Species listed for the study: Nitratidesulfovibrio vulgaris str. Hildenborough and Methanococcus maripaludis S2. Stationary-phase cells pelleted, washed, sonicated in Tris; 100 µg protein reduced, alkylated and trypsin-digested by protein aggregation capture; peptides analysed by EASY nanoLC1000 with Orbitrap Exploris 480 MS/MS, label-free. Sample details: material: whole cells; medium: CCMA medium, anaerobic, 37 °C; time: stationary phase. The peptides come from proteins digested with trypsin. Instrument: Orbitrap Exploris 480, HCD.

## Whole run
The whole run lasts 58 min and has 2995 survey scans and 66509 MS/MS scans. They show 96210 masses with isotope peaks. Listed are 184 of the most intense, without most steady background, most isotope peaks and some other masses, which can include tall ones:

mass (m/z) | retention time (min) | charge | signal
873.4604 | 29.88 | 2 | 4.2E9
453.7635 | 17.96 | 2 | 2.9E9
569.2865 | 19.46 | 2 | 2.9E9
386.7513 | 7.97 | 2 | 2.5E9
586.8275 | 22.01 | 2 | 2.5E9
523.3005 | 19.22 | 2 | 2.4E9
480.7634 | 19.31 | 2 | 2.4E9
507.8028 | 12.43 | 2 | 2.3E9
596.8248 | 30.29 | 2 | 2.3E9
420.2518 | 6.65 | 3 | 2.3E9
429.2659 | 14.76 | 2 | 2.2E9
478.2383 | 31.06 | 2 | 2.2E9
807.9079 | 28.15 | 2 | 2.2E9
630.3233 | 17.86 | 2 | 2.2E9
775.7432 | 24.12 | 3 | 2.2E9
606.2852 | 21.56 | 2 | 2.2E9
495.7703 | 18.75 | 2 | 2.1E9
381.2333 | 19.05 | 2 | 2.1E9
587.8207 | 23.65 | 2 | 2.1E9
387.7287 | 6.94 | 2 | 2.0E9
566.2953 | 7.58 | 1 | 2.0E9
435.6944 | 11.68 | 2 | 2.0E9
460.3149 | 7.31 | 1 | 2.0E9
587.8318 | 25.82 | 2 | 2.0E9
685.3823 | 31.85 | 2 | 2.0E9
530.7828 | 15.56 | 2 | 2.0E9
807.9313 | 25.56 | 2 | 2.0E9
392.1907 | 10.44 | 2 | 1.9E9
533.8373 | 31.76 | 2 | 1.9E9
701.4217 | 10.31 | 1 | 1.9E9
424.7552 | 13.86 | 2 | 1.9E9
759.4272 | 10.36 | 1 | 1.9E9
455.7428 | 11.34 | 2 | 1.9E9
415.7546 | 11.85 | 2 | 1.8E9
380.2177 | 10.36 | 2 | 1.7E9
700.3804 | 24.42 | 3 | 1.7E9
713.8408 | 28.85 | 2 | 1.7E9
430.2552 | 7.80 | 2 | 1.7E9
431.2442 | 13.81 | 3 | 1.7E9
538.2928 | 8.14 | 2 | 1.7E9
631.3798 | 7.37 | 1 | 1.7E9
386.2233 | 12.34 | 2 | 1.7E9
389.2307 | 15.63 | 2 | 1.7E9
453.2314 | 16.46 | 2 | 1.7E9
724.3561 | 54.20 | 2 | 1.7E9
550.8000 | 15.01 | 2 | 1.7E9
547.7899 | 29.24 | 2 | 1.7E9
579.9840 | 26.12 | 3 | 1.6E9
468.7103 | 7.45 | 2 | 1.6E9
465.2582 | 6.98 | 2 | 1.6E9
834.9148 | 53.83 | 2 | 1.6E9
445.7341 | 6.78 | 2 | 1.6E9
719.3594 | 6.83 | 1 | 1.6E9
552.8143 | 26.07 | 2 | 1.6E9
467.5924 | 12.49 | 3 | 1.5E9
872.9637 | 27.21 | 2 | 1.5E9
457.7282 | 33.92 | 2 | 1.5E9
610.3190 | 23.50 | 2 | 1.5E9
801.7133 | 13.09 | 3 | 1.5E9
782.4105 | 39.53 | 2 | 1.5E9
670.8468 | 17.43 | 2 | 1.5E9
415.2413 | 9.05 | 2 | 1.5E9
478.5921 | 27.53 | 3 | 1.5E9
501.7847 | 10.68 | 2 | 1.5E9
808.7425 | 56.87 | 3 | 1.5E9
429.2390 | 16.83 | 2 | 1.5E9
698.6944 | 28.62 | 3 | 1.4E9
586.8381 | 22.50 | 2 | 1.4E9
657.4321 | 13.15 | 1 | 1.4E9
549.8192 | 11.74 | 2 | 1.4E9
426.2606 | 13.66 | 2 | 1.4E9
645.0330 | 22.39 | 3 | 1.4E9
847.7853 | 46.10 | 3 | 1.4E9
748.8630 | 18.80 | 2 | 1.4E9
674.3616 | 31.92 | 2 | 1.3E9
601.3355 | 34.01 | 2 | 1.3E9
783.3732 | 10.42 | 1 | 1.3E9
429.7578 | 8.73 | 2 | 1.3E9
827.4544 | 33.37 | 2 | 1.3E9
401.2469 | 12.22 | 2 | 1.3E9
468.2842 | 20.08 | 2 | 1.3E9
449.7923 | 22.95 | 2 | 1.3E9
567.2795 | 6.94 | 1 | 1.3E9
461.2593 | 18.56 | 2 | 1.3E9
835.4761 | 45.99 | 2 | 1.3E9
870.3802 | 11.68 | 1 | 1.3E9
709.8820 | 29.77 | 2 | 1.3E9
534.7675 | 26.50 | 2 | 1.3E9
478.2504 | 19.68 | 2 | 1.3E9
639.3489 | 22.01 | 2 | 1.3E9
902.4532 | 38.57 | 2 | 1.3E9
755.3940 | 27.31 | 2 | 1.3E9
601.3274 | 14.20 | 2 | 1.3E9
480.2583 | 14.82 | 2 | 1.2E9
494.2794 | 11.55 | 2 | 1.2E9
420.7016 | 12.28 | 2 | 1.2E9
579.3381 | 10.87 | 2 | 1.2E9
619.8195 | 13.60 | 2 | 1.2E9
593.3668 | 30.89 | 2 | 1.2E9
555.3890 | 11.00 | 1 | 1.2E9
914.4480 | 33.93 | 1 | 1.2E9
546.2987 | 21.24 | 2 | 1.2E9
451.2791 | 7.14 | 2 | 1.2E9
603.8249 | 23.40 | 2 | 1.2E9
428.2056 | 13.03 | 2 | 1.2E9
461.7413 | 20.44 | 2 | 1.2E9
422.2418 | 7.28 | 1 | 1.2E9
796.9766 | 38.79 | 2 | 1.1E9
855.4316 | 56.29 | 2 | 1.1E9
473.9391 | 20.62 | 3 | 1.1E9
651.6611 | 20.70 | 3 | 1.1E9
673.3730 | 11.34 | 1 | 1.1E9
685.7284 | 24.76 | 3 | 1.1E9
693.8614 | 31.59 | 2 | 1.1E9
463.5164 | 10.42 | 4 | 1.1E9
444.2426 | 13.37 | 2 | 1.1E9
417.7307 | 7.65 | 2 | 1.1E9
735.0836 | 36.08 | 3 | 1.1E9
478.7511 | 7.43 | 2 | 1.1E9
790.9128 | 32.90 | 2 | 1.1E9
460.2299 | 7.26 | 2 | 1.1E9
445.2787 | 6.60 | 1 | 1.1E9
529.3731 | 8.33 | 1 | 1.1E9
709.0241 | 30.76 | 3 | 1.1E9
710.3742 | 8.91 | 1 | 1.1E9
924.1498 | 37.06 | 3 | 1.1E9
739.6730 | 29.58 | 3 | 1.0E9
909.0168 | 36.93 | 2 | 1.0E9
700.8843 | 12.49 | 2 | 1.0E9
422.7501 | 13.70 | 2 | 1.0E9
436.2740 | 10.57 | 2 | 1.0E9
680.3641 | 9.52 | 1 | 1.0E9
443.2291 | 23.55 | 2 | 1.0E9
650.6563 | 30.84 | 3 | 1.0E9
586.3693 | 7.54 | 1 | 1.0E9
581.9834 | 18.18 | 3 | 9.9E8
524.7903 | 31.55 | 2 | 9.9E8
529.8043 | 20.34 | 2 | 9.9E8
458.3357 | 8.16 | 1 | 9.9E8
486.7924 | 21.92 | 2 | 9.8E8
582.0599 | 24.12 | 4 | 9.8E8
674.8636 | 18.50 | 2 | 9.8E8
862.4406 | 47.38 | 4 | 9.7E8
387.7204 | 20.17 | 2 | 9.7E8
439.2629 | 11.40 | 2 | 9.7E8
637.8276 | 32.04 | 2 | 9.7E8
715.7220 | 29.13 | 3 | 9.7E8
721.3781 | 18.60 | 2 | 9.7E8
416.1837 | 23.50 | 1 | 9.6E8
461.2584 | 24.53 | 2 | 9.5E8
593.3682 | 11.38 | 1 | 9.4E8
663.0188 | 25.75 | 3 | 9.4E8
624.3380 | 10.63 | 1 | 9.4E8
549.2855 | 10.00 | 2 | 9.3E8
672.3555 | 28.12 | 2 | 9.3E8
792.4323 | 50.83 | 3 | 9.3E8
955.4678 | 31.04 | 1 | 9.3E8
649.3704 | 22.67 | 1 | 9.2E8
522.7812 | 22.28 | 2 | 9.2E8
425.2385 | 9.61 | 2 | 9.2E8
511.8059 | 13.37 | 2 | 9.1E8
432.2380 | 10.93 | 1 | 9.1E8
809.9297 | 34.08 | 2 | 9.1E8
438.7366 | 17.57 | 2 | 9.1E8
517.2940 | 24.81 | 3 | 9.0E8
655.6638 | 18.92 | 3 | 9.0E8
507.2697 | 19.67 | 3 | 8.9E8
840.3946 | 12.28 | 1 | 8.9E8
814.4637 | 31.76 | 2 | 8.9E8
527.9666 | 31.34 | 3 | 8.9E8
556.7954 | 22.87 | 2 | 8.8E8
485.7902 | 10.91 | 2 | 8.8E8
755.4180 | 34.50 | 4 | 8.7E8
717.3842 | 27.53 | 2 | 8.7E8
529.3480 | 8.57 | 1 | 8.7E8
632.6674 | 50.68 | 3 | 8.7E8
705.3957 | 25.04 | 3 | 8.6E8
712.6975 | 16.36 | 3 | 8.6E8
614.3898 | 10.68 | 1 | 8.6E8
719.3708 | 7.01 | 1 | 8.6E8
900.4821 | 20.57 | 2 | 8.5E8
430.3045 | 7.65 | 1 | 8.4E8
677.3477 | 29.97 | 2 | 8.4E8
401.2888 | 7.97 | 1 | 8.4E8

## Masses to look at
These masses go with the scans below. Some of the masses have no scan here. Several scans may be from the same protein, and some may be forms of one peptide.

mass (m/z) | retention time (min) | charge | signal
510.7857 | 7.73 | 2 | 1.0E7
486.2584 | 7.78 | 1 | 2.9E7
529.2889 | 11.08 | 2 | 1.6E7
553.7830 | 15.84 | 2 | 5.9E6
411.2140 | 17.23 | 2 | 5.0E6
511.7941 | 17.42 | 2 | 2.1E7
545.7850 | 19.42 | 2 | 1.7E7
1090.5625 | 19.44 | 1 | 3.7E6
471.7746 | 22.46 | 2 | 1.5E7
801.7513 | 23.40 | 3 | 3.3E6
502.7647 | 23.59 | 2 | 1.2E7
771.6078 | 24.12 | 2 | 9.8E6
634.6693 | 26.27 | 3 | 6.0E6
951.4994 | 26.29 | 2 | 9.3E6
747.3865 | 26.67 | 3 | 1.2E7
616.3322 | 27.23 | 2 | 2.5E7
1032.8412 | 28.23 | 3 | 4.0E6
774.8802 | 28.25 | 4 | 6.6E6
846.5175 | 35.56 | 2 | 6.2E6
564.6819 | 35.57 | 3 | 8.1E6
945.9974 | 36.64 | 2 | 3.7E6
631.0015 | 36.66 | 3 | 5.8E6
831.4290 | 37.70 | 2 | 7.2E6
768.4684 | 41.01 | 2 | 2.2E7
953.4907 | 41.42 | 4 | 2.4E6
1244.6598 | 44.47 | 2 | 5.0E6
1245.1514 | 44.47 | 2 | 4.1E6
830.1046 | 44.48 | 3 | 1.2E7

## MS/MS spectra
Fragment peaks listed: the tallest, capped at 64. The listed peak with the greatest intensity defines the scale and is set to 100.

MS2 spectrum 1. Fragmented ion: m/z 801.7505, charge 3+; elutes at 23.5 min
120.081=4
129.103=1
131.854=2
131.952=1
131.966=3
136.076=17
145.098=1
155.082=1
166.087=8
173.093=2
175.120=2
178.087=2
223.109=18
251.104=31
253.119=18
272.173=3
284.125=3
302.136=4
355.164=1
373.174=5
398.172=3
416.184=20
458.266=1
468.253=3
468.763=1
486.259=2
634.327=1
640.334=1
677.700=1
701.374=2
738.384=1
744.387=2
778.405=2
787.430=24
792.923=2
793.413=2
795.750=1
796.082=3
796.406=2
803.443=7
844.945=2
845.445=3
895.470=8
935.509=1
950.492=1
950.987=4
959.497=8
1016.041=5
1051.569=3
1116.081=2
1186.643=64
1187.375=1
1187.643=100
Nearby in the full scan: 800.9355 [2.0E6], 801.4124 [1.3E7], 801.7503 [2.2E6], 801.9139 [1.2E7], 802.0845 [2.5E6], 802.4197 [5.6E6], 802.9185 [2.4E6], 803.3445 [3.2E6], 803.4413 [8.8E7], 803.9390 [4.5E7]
Peptide: ATEALQTDPQKGLDTFEVQRR
Confidence in the match: very likely
Peaks accounted for: 120.081 = immonium F, 145.098 = a2, 155.082 = b2-H2O, 173.093 = b2, 175.120 = y1, 284.125 = b3-H2O, 302.136 = b3, 355.164 = b4-H2O, 373.174 = b4, 458.266 = a5, 486.259 = b5, 701.374 = y18+++, 744.387 = y19+++, 787.430 = y13++, 795.750 = prec-H2O+++, 796.082 = prec-NH3+++, 844.945 = y14++, 845.445 = y14++ 13C, 895.470 = y15++, 935.509 = y7, 950.492 = y16-H2O++, 950.987 = y16-NH3++, 959.497 = y16++, 1016.041 = y17++, 1116.081 = y19++

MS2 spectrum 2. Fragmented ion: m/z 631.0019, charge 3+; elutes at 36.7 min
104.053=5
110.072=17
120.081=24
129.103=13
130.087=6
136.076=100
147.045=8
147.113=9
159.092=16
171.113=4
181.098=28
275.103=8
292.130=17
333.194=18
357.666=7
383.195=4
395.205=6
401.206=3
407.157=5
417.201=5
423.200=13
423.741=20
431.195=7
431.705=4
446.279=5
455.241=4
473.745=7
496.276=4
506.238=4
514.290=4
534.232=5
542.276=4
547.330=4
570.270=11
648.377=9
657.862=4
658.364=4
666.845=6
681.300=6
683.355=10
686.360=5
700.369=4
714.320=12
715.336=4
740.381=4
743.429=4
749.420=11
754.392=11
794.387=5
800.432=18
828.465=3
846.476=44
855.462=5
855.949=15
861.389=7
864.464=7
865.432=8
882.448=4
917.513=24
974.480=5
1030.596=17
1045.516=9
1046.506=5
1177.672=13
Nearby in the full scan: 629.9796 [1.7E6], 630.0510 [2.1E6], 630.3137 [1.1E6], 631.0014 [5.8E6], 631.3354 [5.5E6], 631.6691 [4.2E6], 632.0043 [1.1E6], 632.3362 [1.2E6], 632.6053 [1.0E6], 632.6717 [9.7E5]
Peptide: YQDLGHFLAPTTTLWK
Confidence in the match: near certain
Peaks accounted for: 110.072 = immonium H, 120.081 = immonium F, 129.103 = y1-H2O, 130.087 = y1-NH3, 136.076 = immonium Y, 147.113 = y1, 159.092 = immonium W, 171.113 = int LG, 275.103 = b2-NH3, 292.130 = b2, 333.194 = y2, 357.666 = b6++, 401.206 = int PTTT, 407.157 = b3, 423.200 = int DLGH, 423.741 = y7++, 431.195 = b7++, 446.279 = y3, 455.241 = int LGHF, 514.290 = int PTTTL, 547.330 = y4, 648.377 = y5, 657.862 = y11++, 658.364 = y11++ 13C, 700.369 = int PTTTLW, 714.320 = b6, 749.420 = y6, 800.432 = y14++, 828.465 = y7-H2O, 846.476 = y7, 855.462 = y15-H2O++, 855.949 = y15-NH3++, 861.389 = b7, 864.464 = y15++, 917.513 = y8, 974.480 = b8, 1030.596 = y9, 1045.516 = b9, 1177.672 = y10

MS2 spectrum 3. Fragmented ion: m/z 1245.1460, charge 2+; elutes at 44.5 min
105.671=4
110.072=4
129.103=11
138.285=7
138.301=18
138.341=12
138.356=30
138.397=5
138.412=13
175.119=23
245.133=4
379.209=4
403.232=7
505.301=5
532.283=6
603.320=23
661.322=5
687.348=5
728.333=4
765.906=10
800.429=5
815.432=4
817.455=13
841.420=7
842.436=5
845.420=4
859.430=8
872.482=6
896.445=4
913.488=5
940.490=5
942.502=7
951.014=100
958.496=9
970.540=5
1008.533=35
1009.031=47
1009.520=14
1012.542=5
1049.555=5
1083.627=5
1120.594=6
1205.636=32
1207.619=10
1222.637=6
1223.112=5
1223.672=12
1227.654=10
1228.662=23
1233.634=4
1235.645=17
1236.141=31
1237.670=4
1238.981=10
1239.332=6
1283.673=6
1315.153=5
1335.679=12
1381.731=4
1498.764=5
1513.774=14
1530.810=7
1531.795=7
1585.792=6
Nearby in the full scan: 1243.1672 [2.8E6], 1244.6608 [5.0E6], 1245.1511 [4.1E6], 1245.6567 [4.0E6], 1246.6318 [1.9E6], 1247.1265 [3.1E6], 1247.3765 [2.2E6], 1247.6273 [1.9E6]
Peptide: MLLDDGTLVPLDVAAFREEVER at M+1
Confidence in the match: very likely
Peaks accounted for: 175.119 = y1, 245.133 = b2, 403.232 = y3, 532.283 = y4, 661.322 = y5, 728.333 = b7-H2O, 765.906 = y13++, 815.432 = y14++, 841.420 = b8-H2O, 859.430 = b8, 913.488 = y16-H2O++, 940.490 = b9-H2O, 942.502 = y17-NH3++, 951.014 = y17++, 958.496 = b9, 1008.533 = y18++, 1009.031 = y18++ 13C, 1205.636 = y10, 1235.645 = prec-H2O++, 1236.141 = prec-NH3++, 1283.673 = b12, 1513.774 = y13-NH3, 1530.810 = y13

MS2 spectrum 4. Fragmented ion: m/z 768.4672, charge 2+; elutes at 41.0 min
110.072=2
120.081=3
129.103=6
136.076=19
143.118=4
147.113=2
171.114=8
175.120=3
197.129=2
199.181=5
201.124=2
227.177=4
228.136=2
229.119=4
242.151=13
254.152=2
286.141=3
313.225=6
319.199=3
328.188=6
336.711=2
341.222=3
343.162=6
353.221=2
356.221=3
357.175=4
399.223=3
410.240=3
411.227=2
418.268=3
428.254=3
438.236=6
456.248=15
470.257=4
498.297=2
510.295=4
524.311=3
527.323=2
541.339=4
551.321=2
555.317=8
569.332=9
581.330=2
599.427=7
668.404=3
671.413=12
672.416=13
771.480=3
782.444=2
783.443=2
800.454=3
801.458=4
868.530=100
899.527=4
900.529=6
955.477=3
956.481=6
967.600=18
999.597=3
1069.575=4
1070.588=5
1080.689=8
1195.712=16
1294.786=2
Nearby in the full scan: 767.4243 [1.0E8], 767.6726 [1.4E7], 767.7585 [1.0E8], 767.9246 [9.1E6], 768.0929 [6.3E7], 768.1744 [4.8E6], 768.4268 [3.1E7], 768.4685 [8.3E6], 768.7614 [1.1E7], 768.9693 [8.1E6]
Peptide: IGAVDLVPGDVVLLR
Confidence in the match: near certain
Peaks accounted for: 143.118 = a2, 171.114 = b2, 175.120 = y1, 197.129 = int VP, 201.124 = int DL-CO, 228.136 = int GAV, 229.119 = int DL, 242.151 = b3, 254.152 = int VPG, 286.141 = int AVD, 313.225 = a4, 328.188 = int VDL, 341.222 = b4, 343.162 = int GAVD, 428.254 = a5, 438.236 = b5-H2O, 456.248 = b5, 541.339 = a6, 551.321 = b6-H2O, 569.332 = b6, 581.330 = int PGDVVL, 599.427 = y5, 668.404 = b7, 771.480 = y7, 868.530 = y8, 967.600 = y9, 1080.689 = y10, 1195.712 = y11, 1294.786 = y12
Apparently also in the isolation window: IIEINEQDLYAVVEPGVVTAK, charge 3, m/z 767.42; its peaks: 147.113 = y1, 227.177 = b2, 319.199 = y3, 356.221 = b3, 418.268 = y4, 671.413 = y7, 800.454 = y8, 899.527 = y9, 955.477 = b8

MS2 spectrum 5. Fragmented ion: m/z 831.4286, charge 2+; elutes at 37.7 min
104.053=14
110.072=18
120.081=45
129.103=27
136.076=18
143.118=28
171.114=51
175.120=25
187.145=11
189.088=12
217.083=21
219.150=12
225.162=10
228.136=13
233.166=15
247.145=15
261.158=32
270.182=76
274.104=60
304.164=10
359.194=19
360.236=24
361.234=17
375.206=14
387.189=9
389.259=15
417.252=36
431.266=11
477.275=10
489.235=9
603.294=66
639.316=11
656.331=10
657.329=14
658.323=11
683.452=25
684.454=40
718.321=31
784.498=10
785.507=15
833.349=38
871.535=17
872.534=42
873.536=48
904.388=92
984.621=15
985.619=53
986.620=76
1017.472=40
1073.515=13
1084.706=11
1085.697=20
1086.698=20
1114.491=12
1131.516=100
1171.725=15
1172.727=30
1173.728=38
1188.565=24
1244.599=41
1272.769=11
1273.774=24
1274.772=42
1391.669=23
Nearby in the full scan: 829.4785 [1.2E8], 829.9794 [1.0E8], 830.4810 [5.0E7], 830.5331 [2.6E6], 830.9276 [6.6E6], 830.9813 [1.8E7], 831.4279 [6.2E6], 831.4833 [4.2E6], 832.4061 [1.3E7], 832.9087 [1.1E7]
Peptide: no peptide assigned

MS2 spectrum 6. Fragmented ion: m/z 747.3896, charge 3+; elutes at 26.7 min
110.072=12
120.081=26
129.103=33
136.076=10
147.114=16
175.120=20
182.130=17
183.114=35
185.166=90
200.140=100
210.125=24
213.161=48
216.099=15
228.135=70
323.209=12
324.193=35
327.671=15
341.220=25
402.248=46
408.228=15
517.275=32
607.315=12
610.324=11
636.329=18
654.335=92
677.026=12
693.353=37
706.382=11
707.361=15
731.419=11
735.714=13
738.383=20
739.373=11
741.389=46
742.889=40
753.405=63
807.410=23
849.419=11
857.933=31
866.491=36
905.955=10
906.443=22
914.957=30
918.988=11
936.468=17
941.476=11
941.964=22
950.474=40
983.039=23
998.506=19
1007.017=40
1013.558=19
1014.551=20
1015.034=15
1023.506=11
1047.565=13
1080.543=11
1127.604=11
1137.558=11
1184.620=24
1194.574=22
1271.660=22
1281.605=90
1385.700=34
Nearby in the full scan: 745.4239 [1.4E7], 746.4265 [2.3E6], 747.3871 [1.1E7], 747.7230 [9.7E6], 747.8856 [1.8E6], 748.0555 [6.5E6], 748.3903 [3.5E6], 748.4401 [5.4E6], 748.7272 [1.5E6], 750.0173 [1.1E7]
Peptide: QVIANTEVNSGNFLVHDGVAR
Confidence in the match: near certain
Peaks accounted for: 110.072 = immonium H, 120.081 = immonium F, 175.120 = y1, 200.140 = a2, 210.125 = b2-H2O, 216.099 = int NT, 228.135 = b2, 323.209 = b3-H2O, 324.193 = b3-NH3, 327.671 = y6++, 341.220 = b3, 402.248 = y4, 517.275 = y5, 610.324 = b6-NH3, 636.329 = y12++, 654.335 = y6, 693.353 = y13++, 738.383 = b7-H2O, 739.373 = b7-NH3, 741.389 = prec-H2O+++, 742.889 = y14++, 753.405 = y7, 807.410 = y15++, 849.419 = y16-NH3++, 857.933 = y16++, 866.491 = y8, 905.955 = y17-H2O++, 906.443 = y17-NH3++, 914.957 = y17++, 941.476 = y18-H2O++, 941.964 = y18-NH3++, 950.474 = y18++, 998.506 = y19-NH3++, 1007.017 = y19++, 1013.558 = y9, 1127.604 = y10, 1184.620 = y11, 1271.660 = y12, 1385.700 = y13
Apparently also in the isolation window: IVSGGGSTEVELSMK, charge 2, m/z 747.38; its peaks: 147.114 = y1, 213.161 = b2, 607.315 = y5, 706.382 = y6, 1023.506 = y9, 1137.558 = y11, 1194.574 = y12, 1281.605 = y13

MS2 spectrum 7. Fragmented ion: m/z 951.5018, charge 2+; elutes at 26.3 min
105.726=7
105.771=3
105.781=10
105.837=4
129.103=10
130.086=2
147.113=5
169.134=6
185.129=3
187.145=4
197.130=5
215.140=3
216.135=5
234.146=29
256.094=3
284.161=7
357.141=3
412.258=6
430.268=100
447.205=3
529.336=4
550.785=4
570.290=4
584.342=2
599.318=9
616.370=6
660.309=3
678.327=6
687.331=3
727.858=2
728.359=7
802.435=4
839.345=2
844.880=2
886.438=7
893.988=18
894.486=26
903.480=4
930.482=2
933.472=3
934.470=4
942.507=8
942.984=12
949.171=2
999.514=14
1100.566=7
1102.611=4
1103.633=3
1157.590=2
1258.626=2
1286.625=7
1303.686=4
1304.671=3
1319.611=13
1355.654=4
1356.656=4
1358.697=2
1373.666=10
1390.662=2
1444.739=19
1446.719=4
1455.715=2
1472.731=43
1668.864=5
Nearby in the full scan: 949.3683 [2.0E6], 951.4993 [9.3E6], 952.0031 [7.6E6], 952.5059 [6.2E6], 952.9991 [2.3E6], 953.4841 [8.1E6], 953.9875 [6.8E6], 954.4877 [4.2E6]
Peptide: DLRVDESALTGESVPVSK
Confidence in the match: near certain
Peaks accounted for: 129.103 = y1-H2O, 130.086 = y1-NH3, 147.113 = y1, 169.134 = int VP-CO, 185.129 = int AL, 187.145 = int LT-CO, 197.130 = int VP, 215.140 = int LT, 216.135 = y2-H2O, 234.146 = y2, 284.161 = int SVP, 412.258 = y4-H2O, 430.268 = y4, 529.336 = y5, 550.785 = b10++, 570.290 = b11-H2O++, 599.318 = b5, 616.370 = y6, 678.327 = b13-H2O++, 687.331 = b13++, 727.858 = b14-H2O++, 728.359 = b6, 802.435 = y8, 886.438 = b8, 893.988 = y17++, 894.486 = y17++ 13C, 903.480 = y9, 942.507 = prec-H2O++, 942.984 = prec-NH3++, 999.514 = b9, 1100.566 = b10, 1157.590 = b11, 1258.626 = a12, 1286.625 = b12, 1303.686 = y13, 1355.654 = b13-H2O, 1356.656 = b13-H2O 13C, 1373.666 = b13, 1444.739 = a14, 1455.715 = b14-NH3, 1472.731 = b14, 1668.864 = b16

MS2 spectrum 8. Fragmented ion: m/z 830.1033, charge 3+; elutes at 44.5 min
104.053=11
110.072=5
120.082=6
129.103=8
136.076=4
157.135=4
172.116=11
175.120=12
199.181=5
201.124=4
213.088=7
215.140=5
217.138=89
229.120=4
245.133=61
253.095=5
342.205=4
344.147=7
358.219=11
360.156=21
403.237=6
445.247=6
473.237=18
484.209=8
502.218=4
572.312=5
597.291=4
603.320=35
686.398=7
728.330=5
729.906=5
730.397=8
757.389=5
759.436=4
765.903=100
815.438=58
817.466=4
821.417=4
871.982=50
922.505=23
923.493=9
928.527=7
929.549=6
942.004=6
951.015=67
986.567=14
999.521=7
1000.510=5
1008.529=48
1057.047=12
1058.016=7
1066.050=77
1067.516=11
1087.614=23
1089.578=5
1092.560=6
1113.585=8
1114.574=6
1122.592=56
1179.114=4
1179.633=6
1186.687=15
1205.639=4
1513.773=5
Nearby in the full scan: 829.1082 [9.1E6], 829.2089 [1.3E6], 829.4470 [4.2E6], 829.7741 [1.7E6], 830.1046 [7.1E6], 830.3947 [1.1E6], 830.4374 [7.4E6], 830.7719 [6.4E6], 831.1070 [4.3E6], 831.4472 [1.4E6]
Peptide: MLLDDGTLVPLDVAAFREEVER
Confidence in the match: near certain
Peaks accounted for: 104.053 = immonium M, 120.082 = immonium F, 175.120 = y1, 201.124 = int LD-CO, 215.140 = int TL, 217.138 = a2, 229.120 = int LD, 245.133 = b2, 342.205 = int LLD, 344.147 = int LDD, 358.219 = b3, 603.320 = y10++, 728.330 = b7-H2O, 757.389 = y13-NH3++, 765.903 = y13++, 815.438 = y14++, 871.982 = y15++, 922.505 = y16++, 942.004 = y17-H2O++, 951.015 = y17++, 999.521 = y18-H2O++, 1008.529 = y18++, 1057.047 = y19-H2O++, 1066.050 = y19++, 1113.585 = y20-H2O++, 1122.592 = y20++, 1205.639 = y10, 1513.773 = y13-NH3

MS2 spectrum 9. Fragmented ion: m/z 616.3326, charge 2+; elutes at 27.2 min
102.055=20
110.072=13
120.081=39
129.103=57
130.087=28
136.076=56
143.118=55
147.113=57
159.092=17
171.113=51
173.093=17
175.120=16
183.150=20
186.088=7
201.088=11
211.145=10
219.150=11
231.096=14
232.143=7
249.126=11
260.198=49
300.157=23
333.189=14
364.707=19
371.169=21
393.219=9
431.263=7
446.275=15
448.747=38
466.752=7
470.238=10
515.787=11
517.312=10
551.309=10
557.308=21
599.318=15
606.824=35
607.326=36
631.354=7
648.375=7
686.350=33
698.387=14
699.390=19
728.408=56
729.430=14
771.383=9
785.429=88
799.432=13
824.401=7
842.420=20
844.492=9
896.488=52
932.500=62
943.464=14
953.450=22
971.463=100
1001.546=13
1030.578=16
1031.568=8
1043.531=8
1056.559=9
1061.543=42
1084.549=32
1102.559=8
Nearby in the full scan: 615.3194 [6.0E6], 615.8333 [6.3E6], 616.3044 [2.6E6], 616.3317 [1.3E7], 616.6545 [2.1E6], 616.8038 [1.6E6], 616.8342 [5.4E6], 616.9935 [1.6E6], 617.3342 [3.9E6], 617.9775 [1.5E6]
Peptide: AVEFGPNALTGR
Confidence in the match: near certain
Peaks accounted for: 102.055 = immonium E, 120.081 = immonium F, 143.118 = a2, 171.113 = b2, 175.120 = y1, 232.143 = y2, 300.157 = b3, 333.189 = y3, 364.707 = y7++, 393.219 = y8++, 446.275 = y4, 466.752 = y9++, 517.312 = y5, 607.326 = prec-H2O++, 631.354 = y6, 728.408 = y7, 785.429 = y8, 932.500 = y9, 1043.531 = y10-H2O, 1061.543 = y10
Apparently also in the isolation window: DGYPIEGPLDR, charge 2, m/z 616.31; its peaks: 557.308 = y5, 686.350 = y6, 799.432 = y7, 896.488 = y8

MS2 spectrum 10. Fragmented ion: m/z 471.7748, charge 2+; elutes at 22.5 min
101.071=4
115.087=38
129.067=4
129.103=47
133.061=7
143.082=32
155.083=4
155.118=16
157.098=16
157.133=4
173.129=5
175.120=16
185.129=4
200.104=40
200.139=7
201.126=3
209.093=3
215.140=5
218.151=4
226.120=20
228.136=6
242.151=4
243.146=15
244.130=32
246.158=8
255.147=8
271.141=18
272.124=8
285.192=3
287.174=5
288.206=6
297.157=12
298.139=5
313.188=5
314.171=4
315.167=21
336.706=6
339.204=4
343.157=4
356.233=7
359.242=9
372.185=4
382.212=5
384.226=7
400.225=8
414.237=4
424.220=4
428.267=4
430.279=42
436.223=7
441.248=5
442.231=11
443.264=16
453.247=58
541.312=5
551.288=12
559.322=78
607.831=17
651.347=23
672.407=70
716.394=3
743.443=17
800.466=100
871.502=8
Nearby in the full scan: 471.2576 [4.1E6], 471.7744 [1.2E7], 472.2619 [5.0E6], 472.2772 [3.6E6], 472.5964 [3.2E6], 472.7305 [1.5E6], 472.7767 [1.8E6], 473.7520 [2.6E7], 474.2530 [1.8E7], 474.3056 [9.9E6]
Peptide: AAGALEALAR
Confidence in the match: near certain
Peaks accounted for: 101.071 = int AG-CO, 115.087 = a2, 129.067 = int AG, 143.082 = b2, 157.133 = int AL-CO, 175.120 = y1, 185.129 = int AL, 200.104 = b3, 242.151 = int GAL, 243.146 = a4, 246.158 = y2, 271.141 = b4, 313.188 = int AGAL, 314.171 = int ALE, 336.706 = y6++, 356.233 = a5, 359.242 = y3, 384.226 = b5, 430.279 = y4, 541.312 = y5-H2O, 559.322 = y5, 672.407 = y6, 743.443 = y7, 800.466 = y8, 871.502 = y9

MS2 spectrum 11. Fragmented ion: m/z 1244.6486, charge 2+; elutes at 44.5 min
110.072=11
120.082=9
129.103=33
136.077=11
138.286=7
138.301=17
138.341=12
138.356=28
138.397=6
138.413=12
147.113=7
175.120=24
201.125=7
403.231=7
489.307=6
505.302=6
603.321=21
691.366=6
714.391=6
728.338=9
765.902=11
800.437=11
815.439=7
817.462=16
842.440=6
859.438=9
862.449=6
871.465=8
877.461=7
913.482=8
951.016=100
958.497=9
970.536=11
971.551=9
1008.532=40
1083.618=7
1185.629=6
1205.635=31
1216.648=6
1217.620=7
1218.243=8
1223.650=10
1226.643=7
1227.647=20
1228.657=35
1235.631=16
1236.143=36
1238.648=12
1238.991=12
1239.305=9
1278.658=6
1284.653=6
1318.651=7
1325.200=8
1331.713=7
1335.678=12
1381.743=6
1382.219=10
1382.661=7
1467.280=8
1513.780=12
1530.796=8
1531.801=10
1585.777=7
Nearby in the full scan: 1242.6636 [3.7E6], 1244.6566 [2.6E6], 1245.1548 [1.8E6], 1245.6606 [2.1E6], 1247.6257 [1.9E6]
The same neutral mass as scan 8, in a different charge state and at about the same time. Recurring here: that scan's y1, y10, y13++, y14++, y17++ and y18++.
Peptide: MLLDDGTLVPLDVAAFREEVER
Confidence in the match: very likely
Peaks accounted for: 120.082 = immonium F, 175.120 = y1, 403.231 = y3, 728.338 = b7-H2O, 765.902 = y13++, 815.439 = y14++, 859.438 = b8, 951.016 = y17++, 958.497 = b9, 1008.532 = y18++, 1205.635 = y10, 1235.631 = prec-H2O++, 1236.143 = prec-NH3++, 1513.780 = y13-NH3, 1530.796 = y13, 1531.801 = y13 13C

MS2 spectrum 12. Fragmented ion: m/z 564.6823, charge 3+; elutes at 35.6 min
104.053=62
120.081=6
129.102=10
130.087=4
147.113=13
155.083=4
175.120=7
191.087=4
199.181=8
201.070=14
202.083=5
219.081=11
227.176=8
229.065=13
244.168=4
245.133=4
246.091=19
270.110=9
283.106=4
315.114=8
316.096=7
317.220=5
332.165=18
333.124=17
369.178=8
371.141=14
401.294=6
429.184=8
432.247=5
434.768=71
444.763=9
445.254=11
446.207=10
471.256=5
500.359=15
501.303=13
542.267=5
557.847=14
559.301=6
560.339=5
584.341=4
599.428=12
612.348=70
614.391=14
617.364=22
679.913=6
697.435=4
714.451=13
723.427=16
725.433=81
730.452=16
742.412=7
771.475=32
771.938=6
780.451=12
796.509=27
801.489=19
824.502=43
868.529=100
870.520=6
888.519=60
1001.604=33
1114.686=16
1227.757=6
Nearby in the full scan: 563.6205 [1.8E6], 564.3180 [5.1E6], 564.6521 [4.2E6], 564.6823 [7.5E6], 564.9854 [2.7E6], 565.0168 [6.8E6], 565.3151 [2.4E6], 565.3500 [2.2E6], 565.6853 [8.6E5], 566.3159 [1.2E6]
Against scan 4, the neutral mass is about 156.11 Da heavier. The peaks in common include that scan's y1, y5, y7 and y8. Moved by the same mass: scan 4's b5 to 612.348 (b6 here), b6 to 725.433 (b7 here), b7 to 824.502 (b8 here).
Peptide: RIGAVDLVPGDVVLLR
Confidence in the match: near certain
Peaks accounted for: 155.083 = int PG, 175.120 = y1, 199.181 = int LL-CO, 227.176 = int LL, 270.110 = int PGD, 369.178 = int VPGD, 434.768 = y8++, 500.359 = y4, 599.428 = y5, 612.348 = b6, 697.435 = a7, 714.451 = y6, 725.433 = b7, 771.475 = y7, 796.509 = a8, 824.502 = b8, 868.529 = y8
Apparently also in the isolation window: MNSMLLISALGKDAVK, charge 3, m/z 564.32; its peaks: 147.113 = y1, 246.091 = b2, 317.220 = y3, 333.124 = b3, 432.247 = y4, 560.339 = y5, 617.364 = y6, 730.452 = y7, 801.489 = y8, 888.519 = y9, 1001.604 = y10, 1114.686 = y11

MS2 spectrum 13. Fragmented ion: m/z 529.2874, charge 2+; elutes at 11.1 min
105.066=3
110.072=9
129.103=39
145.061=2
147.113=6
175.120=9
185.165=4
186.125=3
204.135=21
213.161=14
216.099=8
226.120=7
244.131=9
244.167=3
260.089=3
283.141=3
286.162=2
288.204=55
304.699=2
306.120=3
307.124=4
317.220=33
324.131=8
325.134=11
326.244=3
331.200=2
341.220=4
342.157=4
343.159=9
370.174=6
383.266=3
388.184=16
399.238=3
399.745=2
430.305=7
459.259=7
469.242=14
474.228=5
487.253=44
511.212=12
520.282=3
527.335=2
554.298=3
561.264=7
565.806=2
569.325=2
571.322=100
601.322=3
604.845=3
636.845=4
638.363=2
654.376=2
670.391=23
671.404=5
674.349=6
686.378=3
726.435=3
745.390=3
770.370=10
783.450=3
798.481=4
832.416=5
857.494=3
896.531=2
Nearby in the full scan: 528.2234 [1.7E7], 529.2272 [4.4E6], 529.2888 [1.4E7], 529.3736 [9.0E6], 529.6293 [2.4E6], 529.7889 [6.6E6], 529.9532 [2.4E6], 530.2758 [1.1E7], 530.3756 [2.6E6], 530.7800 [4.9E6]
Peptide: SGDKVPADLR
Confidence in the match: near certain
Peaks accounted for: 145.061 = b2, 175.120 = y1, 244.131 = b5++, 260.089 = b3, 286.162 = y5++, 288.204 = y2, 370.174 = b4-H2O, 388.184 = b4, 399.745 = y7++, 459.259 = a5, 469.242 = b5-H2O, 487.253 = b5, 520.282 = prec-H2O++, 554.298 = y5-NH3, 571.322 = y5, 670.391 = y6, 770.370 = b8, 798.481 = y7
Apparently also in the isolation window: VQSALSPSDR, charge 2, m/z 530.28; its peaks: 561.264 = y5, 674.349 = y6, 745.390 = y7, 832.416 = y8

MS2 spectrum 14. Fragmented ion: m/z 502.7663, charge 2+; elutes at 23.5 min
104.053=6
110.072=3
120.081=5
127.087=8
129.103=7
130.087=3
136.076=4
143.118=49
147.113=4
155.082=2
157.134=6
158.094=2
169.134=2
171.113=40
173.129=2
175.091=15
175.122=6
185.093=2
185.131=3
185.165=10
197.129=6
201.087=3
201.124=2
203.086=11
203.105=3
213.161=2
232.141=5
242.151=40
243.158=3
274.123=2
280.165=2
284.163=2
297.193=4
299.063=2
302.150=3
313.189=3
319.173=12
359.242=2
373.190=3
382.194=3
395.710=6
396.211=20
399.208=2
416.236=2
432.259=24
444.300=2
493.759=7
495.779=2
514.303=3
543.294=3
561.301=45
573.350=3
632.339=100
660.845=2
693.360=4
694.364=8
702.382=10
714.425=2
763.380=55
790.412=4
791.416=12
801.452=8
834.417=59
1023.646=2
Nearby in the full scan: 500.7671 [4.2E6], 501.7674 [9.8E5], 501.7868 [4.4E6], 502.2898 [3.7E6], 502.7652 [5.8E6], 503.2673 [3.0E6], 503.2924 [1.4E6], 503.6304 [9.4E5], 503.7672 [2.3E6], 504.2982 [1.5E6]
Peptide: GLAMAELSGR
Confidence in the match: near certain
Peaks accounted for: 104.053 = immonium M, 143.118 = a2, 157.134 = int LA-CO, 158.094 = y1-NH3, 171.113 = b2, 173.129 = int LS-CO, 175.091 = int AM-CO, 175.122 = y1, 185.131 = int LA, 201.087 = int AE, 201.124 = int LS, 203.086 = int AM, 232.141 = y2, 242.151 = b3, 274.123 = int AMA, 302.150 = y3-NH3, 319.173 = y3, 373.190 = b4, 382.194 = y7++, 432.259 = y4, 493.759 = prec-H2O++, 543.294 = y5-H2O, 561.301 = y5, 632.339 = y6, 763.380 = y7, 834.417 = y8

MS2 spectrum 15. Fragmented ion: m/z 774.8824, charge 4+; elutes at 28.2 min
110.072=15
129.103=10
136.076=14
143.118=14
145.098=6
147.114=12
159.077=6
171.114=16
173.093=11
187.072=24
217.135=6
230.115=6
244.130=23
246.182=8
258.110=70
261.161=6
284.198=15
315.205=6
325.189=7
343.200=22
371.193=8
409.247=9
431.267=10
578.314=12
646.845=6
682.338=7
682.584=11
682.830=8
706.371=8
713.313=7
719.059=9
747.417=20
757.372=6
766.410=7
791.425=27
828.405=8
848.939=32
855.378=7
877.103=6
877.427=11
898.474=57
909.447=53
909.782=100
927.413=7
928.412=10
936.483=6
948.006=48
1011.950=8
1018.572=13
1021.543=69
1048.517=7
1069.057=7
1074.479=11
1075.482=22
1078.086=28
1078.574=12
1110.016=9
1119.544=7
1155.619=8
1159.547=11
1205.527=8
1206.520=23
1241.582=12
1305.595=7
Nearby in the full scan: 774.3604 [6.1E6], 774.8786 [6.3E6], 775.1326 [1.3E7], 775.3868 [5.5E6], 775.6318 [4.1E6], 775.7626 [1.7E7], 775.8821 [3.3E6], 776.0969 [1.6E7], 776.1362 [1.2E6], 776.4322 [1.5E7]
Peptide: ADALPFESEHQYMATLHHGEAGPVVYVK
Confidence in the match: very likely
Peaks accounted for: 110.072 = immonium H, 129.103 = y1-H2O, 136.076 = immonium Y, 147.114 = y1, 159.077 = a2, 187.072 = b2, 230.115 = a3, 246.182 = y2, 258.110 = b3, 325.189 = int AGPV, 371.193 = b4, 409.247 = y3, 578.314 = y11++, 646.845 = y12++, 877.103 = y23+++, 909.447 = y24+++, 909.782 = y24+++ 13C, 936.483 = y17++, 1018.572 = y10, 1155.619 = y11
Apparently also in the isolation window: TAAVMFDVSNDYSK, charge 2, m/z 774.36; its peaks: 173.093 = b2, 244.130 = b3, 343.200 = b4, 713.313 = y6, 927.413 = y8, 1074.479 = y9, 1205.527 = y10

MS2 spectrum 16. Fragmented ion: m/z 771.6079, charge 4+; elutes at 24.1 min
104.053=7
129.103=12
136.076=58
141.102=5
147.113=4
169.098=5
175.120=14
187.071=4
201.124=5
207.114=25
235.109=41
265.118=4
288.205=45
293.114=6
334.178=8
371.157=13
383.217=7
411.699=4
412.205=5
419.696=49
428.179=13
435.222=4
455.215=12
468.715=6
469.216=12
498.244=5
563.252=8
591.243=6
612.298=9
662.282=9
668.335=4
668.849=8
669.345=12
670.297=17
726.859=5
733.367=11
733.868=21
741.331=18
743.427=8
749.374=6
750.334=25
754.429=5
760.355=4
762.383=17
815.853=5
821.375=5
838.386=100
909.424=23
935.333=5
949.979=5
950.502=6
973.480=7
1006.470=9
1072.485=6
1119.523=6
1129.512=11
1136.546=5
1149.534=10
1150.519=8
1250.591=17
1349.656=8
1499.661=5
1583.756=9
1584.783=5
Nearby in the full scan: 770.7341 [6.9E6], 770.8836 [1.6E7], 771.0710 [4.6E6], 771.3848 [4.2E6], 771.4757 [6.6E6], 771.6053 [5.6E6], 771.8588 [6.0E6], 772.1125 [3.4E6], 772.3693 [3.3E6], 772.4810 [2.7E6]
Peptide: YAVTGTGYRPTGDIMPSGEGYAPAGDDAHR at M+1
Confidence in the match: very likely
Peaks accounted for: 104.053 = immonium M, 136.076 = immonium Y, 141.102 = int AP-CO, 169.098 = int AP, 175.120 = y1, 187.071 = int GE, 201.124 = int VT, 207.114 = a2, 235.109 = b2, 334.178 = b3, 371.157 = int PTGD, 383.217 = y3, 419.696 = y8++, 428.179 = int PSGEG, 435.222 = b4, 455.215 = y9++, 498.244 = y4, 591.243 = int PSGEGY, 670.297 = y6, 726.859 = b14++, 741.331 = y7, 750.334 = y15++, 815.853 = y16++, 838.386 = y8, 909.424 = y9, 1072.485 = y10, 1129.512 = y11, 1499.661 = y15, 1583.756 = b15

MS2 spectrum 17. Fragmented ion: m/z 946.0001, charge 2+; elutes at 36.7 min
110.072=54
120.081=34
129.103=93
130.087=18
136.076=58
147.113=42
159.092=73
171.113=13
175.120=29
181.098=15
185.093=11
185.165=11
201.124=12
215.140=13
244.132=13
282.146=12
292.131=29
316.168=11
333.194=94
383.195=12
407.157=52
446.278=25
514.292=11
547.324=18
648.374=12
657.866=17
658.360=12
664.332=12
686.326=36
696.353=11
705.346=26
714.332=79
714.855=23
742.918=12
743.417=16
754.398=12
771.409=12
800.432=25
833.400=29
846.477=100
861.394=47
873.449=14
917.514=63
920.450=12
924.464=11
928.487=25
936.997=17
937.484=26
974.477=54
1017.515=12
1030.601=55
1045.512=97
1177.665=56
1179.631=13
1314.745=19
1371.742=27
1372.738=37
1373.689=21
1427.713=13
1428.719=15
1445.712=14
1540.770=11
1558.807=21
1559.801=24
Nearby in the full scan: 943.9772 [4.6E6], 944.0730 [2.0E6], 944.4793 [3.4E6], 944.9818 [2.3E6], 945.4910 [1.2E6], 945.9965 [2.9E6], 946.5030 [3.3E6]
The same neutral mass as scan 2, in a different charge state and at about the same time. Shared peaks include scan 2's y4, y5, y7, y8, y9, y10, y11++ and y14++.
Peptide: YQDLGHFLAPTTTLWK
Confidence in the match: near certain
Peaks accounted for: 110.072 = immonium H, 120.081 = immonium F, 129.103 = y1-H2O, 130.087 = y1-NH3, 136.076 = immonium Y, 147.113 = y1, 159.092 = immonium W, 171.113 = int LG, 215.140 = int TL, 292.131 = b2, 316.168 = y2-NH3, 333.194 = y2, 407.157 = b3, 446.278 = y3, 514.292 = int PTTTL, 547.324 = y4, 648.374 = y5, 657.866 = y11++, 686.326 = a6, 714.332 = b6, 714.855 = b13-NH3++, 742.918 = y13++, 743.417 = y13++ 13C, 800.432 = y14++, 833.400 = a7, 846.477 = y7, 861.394 = b7, 917.514 = y8, 936.997 = prec-H2O++, 937.484 = prec-NH3++, 974.477 = b8, 1017.515 = a9, 1030.601 = y9, 1045.512 = b9, 1177.665 = y10, 1371.742 = y12, 1372.738 = y12 13C, 1427.713 = b13-H2O, 1428.719 = b13-H2O 13C, 1445.712 = b13, 1540.770 = b14-H2O, 1558.807 = b14, 1559.801 = b14 13C

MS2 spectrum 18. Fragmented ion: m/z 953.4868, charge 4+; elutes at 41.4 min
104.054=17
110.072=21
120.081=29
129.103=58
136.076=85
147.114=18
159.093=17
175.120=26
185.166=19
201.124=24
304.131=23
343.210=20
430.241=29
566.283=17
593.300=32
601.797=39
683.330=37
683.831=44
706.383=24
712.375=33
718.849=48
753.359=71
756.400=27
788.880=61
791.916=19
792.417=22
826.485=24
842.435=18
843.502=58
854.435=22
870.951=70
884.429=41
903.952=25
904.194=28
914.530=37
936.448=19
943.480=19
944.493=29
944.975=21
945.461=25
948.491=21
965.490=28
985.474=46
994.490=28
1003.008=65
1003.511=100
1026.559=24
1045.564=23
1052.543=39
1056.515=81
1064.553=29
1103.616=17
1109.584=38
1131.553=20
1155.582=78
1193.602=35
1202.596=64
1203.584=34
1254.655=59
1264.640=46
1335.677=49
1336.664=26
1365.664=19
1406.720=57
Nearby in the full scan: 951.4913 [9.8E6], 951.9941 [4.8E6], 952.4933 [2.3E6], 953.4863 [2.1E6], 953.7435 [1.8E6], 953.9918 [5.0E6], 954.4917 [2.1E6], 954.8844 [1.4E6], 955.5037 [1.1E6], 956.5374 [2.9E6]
Peptide: ETVLADRTNMAYASALVTYGTATGVVVATGDHTEIGR
Confidence in the match: very likely
Peaks accounted for: 104.054 = immonium M, 110.072 = immonium H, 136.076 = immonium Y, 175.120 = y1, 201.124 = int TV, 566.283 = b10++, 601.797 = b11++, 683.330 = b12++, 683.831 = b12++ 13C, 712.375 = y6, 718.849 = b13++, 753.359 = b14-H2O++, 756.400 = y15++, 788.880 = b15-H2O++, 791.916 = y16++, 792.417 = y24+++, 842.435 = y17++, 854.435 = b16++, 870.951 = y18++, 884.429 = y8, 903.952 = b17++, 943.480 = y19-H2O++, 985.474 = y9, 994.490 = y20-NH3++, 1003.008 = y20++, 1003.511 = y20++ 13C, 1052.543 = y21++, 1056.515 = y10, 1131.553 = b10, 1155.582 = y11, 1202.596 = b11, 1254.655 = y12, 1365.664 = b12

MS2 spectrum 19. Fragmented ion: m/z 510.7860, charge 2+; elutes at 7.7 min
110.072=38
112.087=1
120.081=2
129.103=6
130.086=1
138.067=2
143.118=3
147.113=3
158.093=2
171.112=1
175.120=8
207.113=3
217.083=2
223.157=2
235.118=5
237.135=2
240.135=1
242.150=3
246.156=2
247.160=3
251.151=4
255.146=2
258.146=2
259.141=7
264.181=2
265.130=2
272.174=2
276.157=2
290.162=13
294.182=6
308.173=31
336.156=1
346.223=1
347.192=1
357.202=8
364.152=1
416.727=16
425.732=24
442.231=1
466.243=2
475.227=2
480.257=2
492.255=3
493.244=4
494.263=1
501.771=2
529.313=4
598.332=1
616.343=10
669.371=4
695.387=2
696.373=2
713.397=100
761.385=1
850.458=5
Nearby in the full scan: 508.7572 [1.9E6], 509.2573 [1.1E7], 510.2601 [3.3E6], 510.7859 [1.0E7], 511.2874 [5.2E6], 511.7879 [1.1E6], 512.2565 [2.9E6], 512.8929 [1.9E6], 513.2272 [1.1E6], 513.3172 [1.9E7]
Peptide: AVHPSGVTPR
Confidence in the match: near certain
Peaks accounted for: 110.072 = immonium H, 112.087 = immonium R-NH3, 143.118 = a2, 158.093 = y1-NH3, 171.112 = b2, 175.120 = y1, 235.118 = int HP, 237.135 = int VH, 240.135 = int GVT-H2O, 255.146 = y2-NH3, 258.146 = int GVT, 272.174 = y2, 290.162 = b3-H2O, 308.173 = b3, 357.202 = y7++, 416.727 = y8-H2O++, 425.732 = y8++, 442.231 = int PSGVT, 492.255 = b5, 529.313 = y5, 598.332 = y6-H2O, 616.343 = y6, 695.387 = y7-H2O, 696.373 = y7-NH3, 713.397 = y7, 850.458 = y8

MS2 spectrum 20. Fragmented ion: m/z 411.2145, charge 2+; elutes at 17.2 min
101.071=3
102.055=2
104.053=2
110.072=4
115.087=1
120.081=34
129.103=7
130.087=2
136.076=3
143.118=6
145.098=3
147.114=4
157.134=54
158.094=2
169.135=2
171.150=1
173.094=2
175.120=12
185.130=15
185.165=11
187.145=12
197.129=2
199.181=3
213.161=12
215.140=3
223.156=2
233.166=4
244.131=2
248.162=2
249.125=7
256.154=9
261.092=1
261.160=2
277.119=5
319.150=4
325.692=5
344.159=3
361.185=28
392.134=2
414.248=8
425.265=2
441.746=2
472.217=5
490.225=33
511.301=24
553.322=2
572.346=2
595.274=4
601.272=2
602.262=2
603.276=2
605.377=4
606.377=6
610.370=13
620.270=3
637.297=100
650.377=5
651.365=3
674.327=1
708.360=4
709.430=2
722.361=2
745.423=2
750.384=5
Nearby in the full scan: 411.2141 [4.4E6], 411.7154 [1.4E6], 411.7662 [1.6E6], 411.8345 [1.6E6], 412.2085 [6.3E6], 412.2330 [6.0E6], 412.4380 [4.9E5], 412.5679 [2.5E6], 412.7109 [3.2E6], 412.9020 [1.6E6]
Peptide: ALFEGER
Confidence in the match: near certain
Peaks accounted for: 102.055 = immonium E, 120.081 = immonium F, 157.134 = a2, 158.094 = y1-NH3, 175.120 = y1, 185.130 = b2, 233.166 = int LF-CO, 249.125 = int FE-CO, 261.160 = int LF, 277.119 = int FE, 319.150 = y5++, 344.159 = y3-NH3, 361.185 = y3, 472.217 = y4-H2O, 490.225 = y4, 620.270 = y5-NH3, 637.297 = y5, 750.384 = y6

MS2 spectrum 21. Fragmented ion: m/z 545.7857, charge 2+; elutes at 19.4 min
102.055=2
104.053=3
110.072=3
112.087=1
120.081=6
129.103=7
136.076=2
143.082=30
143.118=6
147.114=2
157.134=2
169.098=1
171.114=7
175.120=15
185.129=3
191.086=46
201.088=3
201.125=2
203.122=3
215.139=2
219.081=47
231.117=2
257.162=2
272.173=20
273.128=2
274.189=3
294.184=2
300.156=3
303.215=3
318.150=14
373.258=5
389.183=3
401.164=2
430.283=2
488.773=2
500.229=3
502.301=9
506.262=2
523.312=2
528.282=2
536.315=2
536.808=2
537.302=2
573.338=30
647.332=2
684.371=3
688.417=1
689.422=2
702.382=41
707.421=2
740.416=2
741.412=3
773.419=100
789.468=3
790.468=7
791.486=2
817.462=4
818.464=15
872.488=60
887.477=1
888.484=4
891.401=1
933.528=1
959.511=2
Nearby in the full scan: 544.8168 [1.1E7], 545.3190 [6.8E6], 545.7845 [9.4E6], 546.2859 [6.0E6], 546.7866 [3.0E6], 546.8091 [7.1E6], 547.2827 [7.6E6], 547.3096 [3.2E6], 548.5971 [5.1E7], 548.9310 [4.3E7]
Peptide: SMVAEAEVVR
Confidence in the match: near certain
Peaks accounted for: 102.055 = immonium E, 104.053 = immonium M, 112.087 = immonium R-NH3, 143.118 = int VA-CO, 171.114 = int VA, 175.120 = y1, 191.086 = a2, 201.088 = int AE, 203.122 = int MV-CO, 219.081 = b2, 231.117 = int MV, 257.162 = y2-NH3, 274.189 = y2, 300.156 = int VAE, 318.150 = b3, 373.258 = y3, 389.183 = b4, 502.301 = y4, 573.338 = y5, 684.371 = y6-H2O, 702.382 = y6, 773.419 = y7, 872.488 = y8

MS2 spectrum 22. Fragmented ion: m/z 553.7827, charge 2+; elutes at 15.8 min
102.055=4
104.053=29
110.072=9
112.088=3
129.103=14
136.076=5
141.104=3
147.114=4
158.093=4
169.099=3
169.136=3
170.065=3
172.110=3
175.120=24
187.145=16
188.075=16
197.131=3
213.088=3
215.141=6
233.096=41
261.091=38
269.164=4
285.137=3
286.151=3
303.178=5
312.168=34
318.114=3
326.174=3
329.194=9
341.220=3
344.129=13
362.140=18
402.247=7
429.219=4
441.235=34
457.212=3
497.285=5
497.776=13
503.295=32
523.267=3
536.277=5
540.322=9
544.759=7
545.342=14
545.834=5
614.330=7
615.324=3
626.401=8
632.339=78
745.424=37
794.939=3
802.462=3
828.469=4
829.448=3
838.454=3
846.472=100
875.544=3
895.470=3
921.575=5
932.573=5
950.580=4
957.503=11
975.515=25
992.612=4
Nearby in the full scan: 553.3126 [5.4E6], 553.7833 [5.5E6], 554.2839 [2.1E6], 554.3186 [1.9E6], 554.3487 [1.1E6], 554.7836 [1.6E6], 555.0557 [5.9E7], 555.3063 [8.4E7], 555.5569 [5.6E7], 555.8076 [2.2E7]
Peptide: METIETVQR
Confidence in the match: near certain
Peaks accounted for: 102.055 = immonium E, 104.053 = immonium M, 112.088 = immonium R-NH3, 158.093 = y1-NH3, 175.120 = y1, 187.145 = int TI-CO, 197.131 = int TI-H2O, 215.141 = int TI, 233.096 = a2, 261.091 = b2, 286.151 = y2-NH3, 303.178 = y2, 344.129 = b3-H2O, 362.140 = b3, 402.247 = y3, 457.212 = b4-H2O, 503.295 = y4, 614.330 = y5-H2O, 632.339 = y5, 745.424 = y6, 829.448 = y7-NH3, 846.472 = y7, 957.503 = y8-H2O, 975.515 = y8

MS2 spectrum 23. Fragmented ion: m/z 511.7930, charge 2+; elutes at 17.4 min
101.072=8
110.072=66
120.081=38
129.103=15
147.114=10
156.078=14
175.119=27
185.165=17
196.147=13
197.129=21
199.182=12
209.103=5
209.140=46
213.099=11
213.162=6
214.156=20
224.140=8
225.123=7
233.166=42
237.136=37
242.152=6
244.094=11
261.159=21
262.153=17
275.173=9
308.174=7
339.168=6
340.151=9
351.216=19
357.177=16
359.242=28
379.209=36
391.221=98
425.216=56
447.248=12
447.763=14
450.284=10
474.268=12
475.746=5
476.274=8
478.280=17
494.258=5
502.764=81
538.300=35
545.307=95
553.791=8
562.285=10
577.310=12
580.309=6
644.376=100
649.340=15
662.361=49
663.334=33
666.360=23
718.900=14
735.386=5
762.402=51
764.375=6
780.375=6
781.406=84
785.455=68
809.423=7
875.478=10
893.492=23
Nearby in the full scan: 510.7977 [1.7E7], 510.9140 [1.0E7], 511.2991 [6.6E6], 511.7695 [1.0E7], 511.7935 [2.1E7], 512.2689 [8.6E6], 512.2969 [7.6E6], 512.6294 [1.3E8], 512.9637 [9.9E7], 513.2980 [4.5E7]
Peptide: AGIHVADALR
Confidence in the match: near certain
Peaks accounted for: 101.072 = a2, 110.072 = immonium H, 175.119 = y1, 214.156 = a3, 224.140 = b3-H2O, 242.152 = b3, 308.174 = int GIH, 351.216 = a4, 359.242 = y3, 379.209 = b4, 391.221 = y7++, 447.763 = y8++, 450.284 = a5, 474.268 = y4, 476.274 = y9++, 478.280 = b5, 545.307 = y5, 644.376 = y6, 735.386 = b8
Apparently also in the isolation window: QLDQIYSR, charge 2, m/z 511.77; its peaks: 262.153 = y2, 357.177 = b3, 425.216 = y3, 538.300 = y4, 666.360 = y5

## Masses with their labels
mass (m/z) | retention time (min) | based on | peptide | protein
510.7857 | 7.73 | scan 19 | AVHPSGVTPR | Aminoglycoside phosphotransferase domain-containing protein (Q72FC2)
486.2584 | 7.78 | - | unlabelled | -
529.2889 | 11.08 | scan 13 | SGDKVPADLR | Cation-transporting ATPase, E1-E2 family (Q72AJ9)
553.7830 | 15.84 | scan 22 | METIETVQR | Aminoglycoside phosphotransferase domain-containing protein (Q72FC2)
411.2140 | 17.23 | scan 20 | ALFEGER | Aminoglycoside phosphotransferase domain-containing protein (Q72FC2)
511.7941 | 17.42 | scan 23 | AGIHVADALR | Cation-transporting ATPase, E1-E2 family (Q72AJ9)
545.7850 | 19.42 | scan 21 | SMVAEAEVVR | Cation-transporting ATPase, E1-E2 family (Q72AJ9)
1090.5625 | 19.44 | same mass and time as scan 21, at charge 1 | SMVAEAEVVR | Cation-transporting ATPase, E1-E2 family (Q72AJ9)
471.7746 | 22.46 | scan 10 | AAGALEALAR | Cation-transporting ATPase, E1-E2 family (Q72AJ9)
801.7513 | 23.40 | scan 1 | ATEALQTDPQKGLDTFEVQRR | Cation-transporting ATPase, E1-E2 family (Q72AJ9)
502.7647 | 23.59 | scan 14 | GLAMAELSGR | Cation-transporting ATPase, E1-E2 family (Q72AJ9)
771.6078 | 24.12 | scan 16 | YAVTGTGYRPTGDIMPSGEGYAPAGDDAHR at M+1 | Cation-transporting ATPase, E1-E2 family (Q72AJ9)
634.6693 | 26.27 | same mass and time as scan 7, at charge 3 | DLRVDESALTGESVPVSK | Cation-transporting ATPase, E1-E2 family (Q72AJ9)
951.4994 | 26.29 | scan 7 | DLRVDESALTGESVPVSK | Cation-transporting ATPase, E1-E2 family (Q72AJ9)
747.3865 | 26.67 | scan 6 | QVIANTEVNSGNFLVHDGVAR | Aminoglycoside phosphotransferase domain-containing protein (Q72FC2)
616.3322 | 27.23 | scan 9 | AVEFGPNALTGR | Cation-transporting ATPase, E1-E2 family (Q72AJ9)
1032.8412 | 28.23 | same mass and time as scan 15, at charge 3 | ADALPFESEHQYMATLHHGEAGPVVYVK | Cation-transporting ATPase, E1-E2 family (Q72AJ9)
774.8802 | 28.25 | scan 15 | ADALPFESEHQYMATLHHGEAGPVVYVK | Cation-transporting ATPase, E1-E2 family (Q72AJ9)
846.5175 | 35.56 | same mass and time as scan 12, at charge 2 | RIGAVDLVPGDVVLLR | Cation-transporting ATPase, E1-E2 family (Q72AJ9)
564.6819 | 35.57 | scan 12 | RIGAVDLVPGDVVLLR | Cation-transporting ATPase, E1-E2 family (Q72AJ9)
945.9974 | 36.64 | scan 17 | YQDLGHFLAPTTTLWK | Aminoglycoside phosphotransferase domain-containing protein (Q72FC2)
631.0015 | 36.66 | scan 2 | YQDLGHFLAPTTTLWK | Aminoglycoside phosphotransferase domain-containing protein (Q72FC2)
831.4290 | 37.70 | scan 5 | unlabelled | -
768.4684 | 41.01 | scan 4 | IGAVDLVPGDVVLLR | Cation-transporting ATPase, E1-E2 family (Q72AJ9)
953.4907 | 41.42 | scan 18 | ETVLADRTNMAYASALVTYGTATGVVVATGDHTEIGR | Cation-transporting ATPase, E1-E2 family (Q72AJ9)
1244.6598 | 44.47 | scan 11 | MLLDDGTLVPLDVAAFREEVER | Cation-transporting ATPase, E1-E2 family (Q72AJ9)
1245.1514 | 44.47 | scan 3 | MLLDDGTLVPLDVAAFREEVER at M+1 | Cation-transporting ATPase, E1-E2 family (Q72AJ9)
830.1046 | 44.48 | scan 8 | MLLDDGTLVPLDVAAFREEVER | Cation-transporting ATPase, E1-E2 family (Q72AJ9)

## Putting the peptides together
- Scans 1, 3, 4, 7, 8, 9, 10, 11, 12, 13, 14, 15, 16, 18, 21 and 23: 14 peptides of Cation-transporting ATPase, E1-E2 family (DVU_1993, Q72AJ9, Nitratidesulfovibrio vulgaris). These scans cover residues 17-49, 107-126, 132-157, 163-180, 188-224, 353-392, 435-444, 449-476 and 489-510 of its 917 residues.
- Scans 2, 6, 17, 19, 20 and 22: 5 peptides of Aminoglycoside phosphotransferase domain-containing protein (DVU_0292, Q72FC2, Nitratidesulfovibrio vulgaris). These scans cover residues 1-9, 72-81, 183-210 and 223-238 of its 368 residues.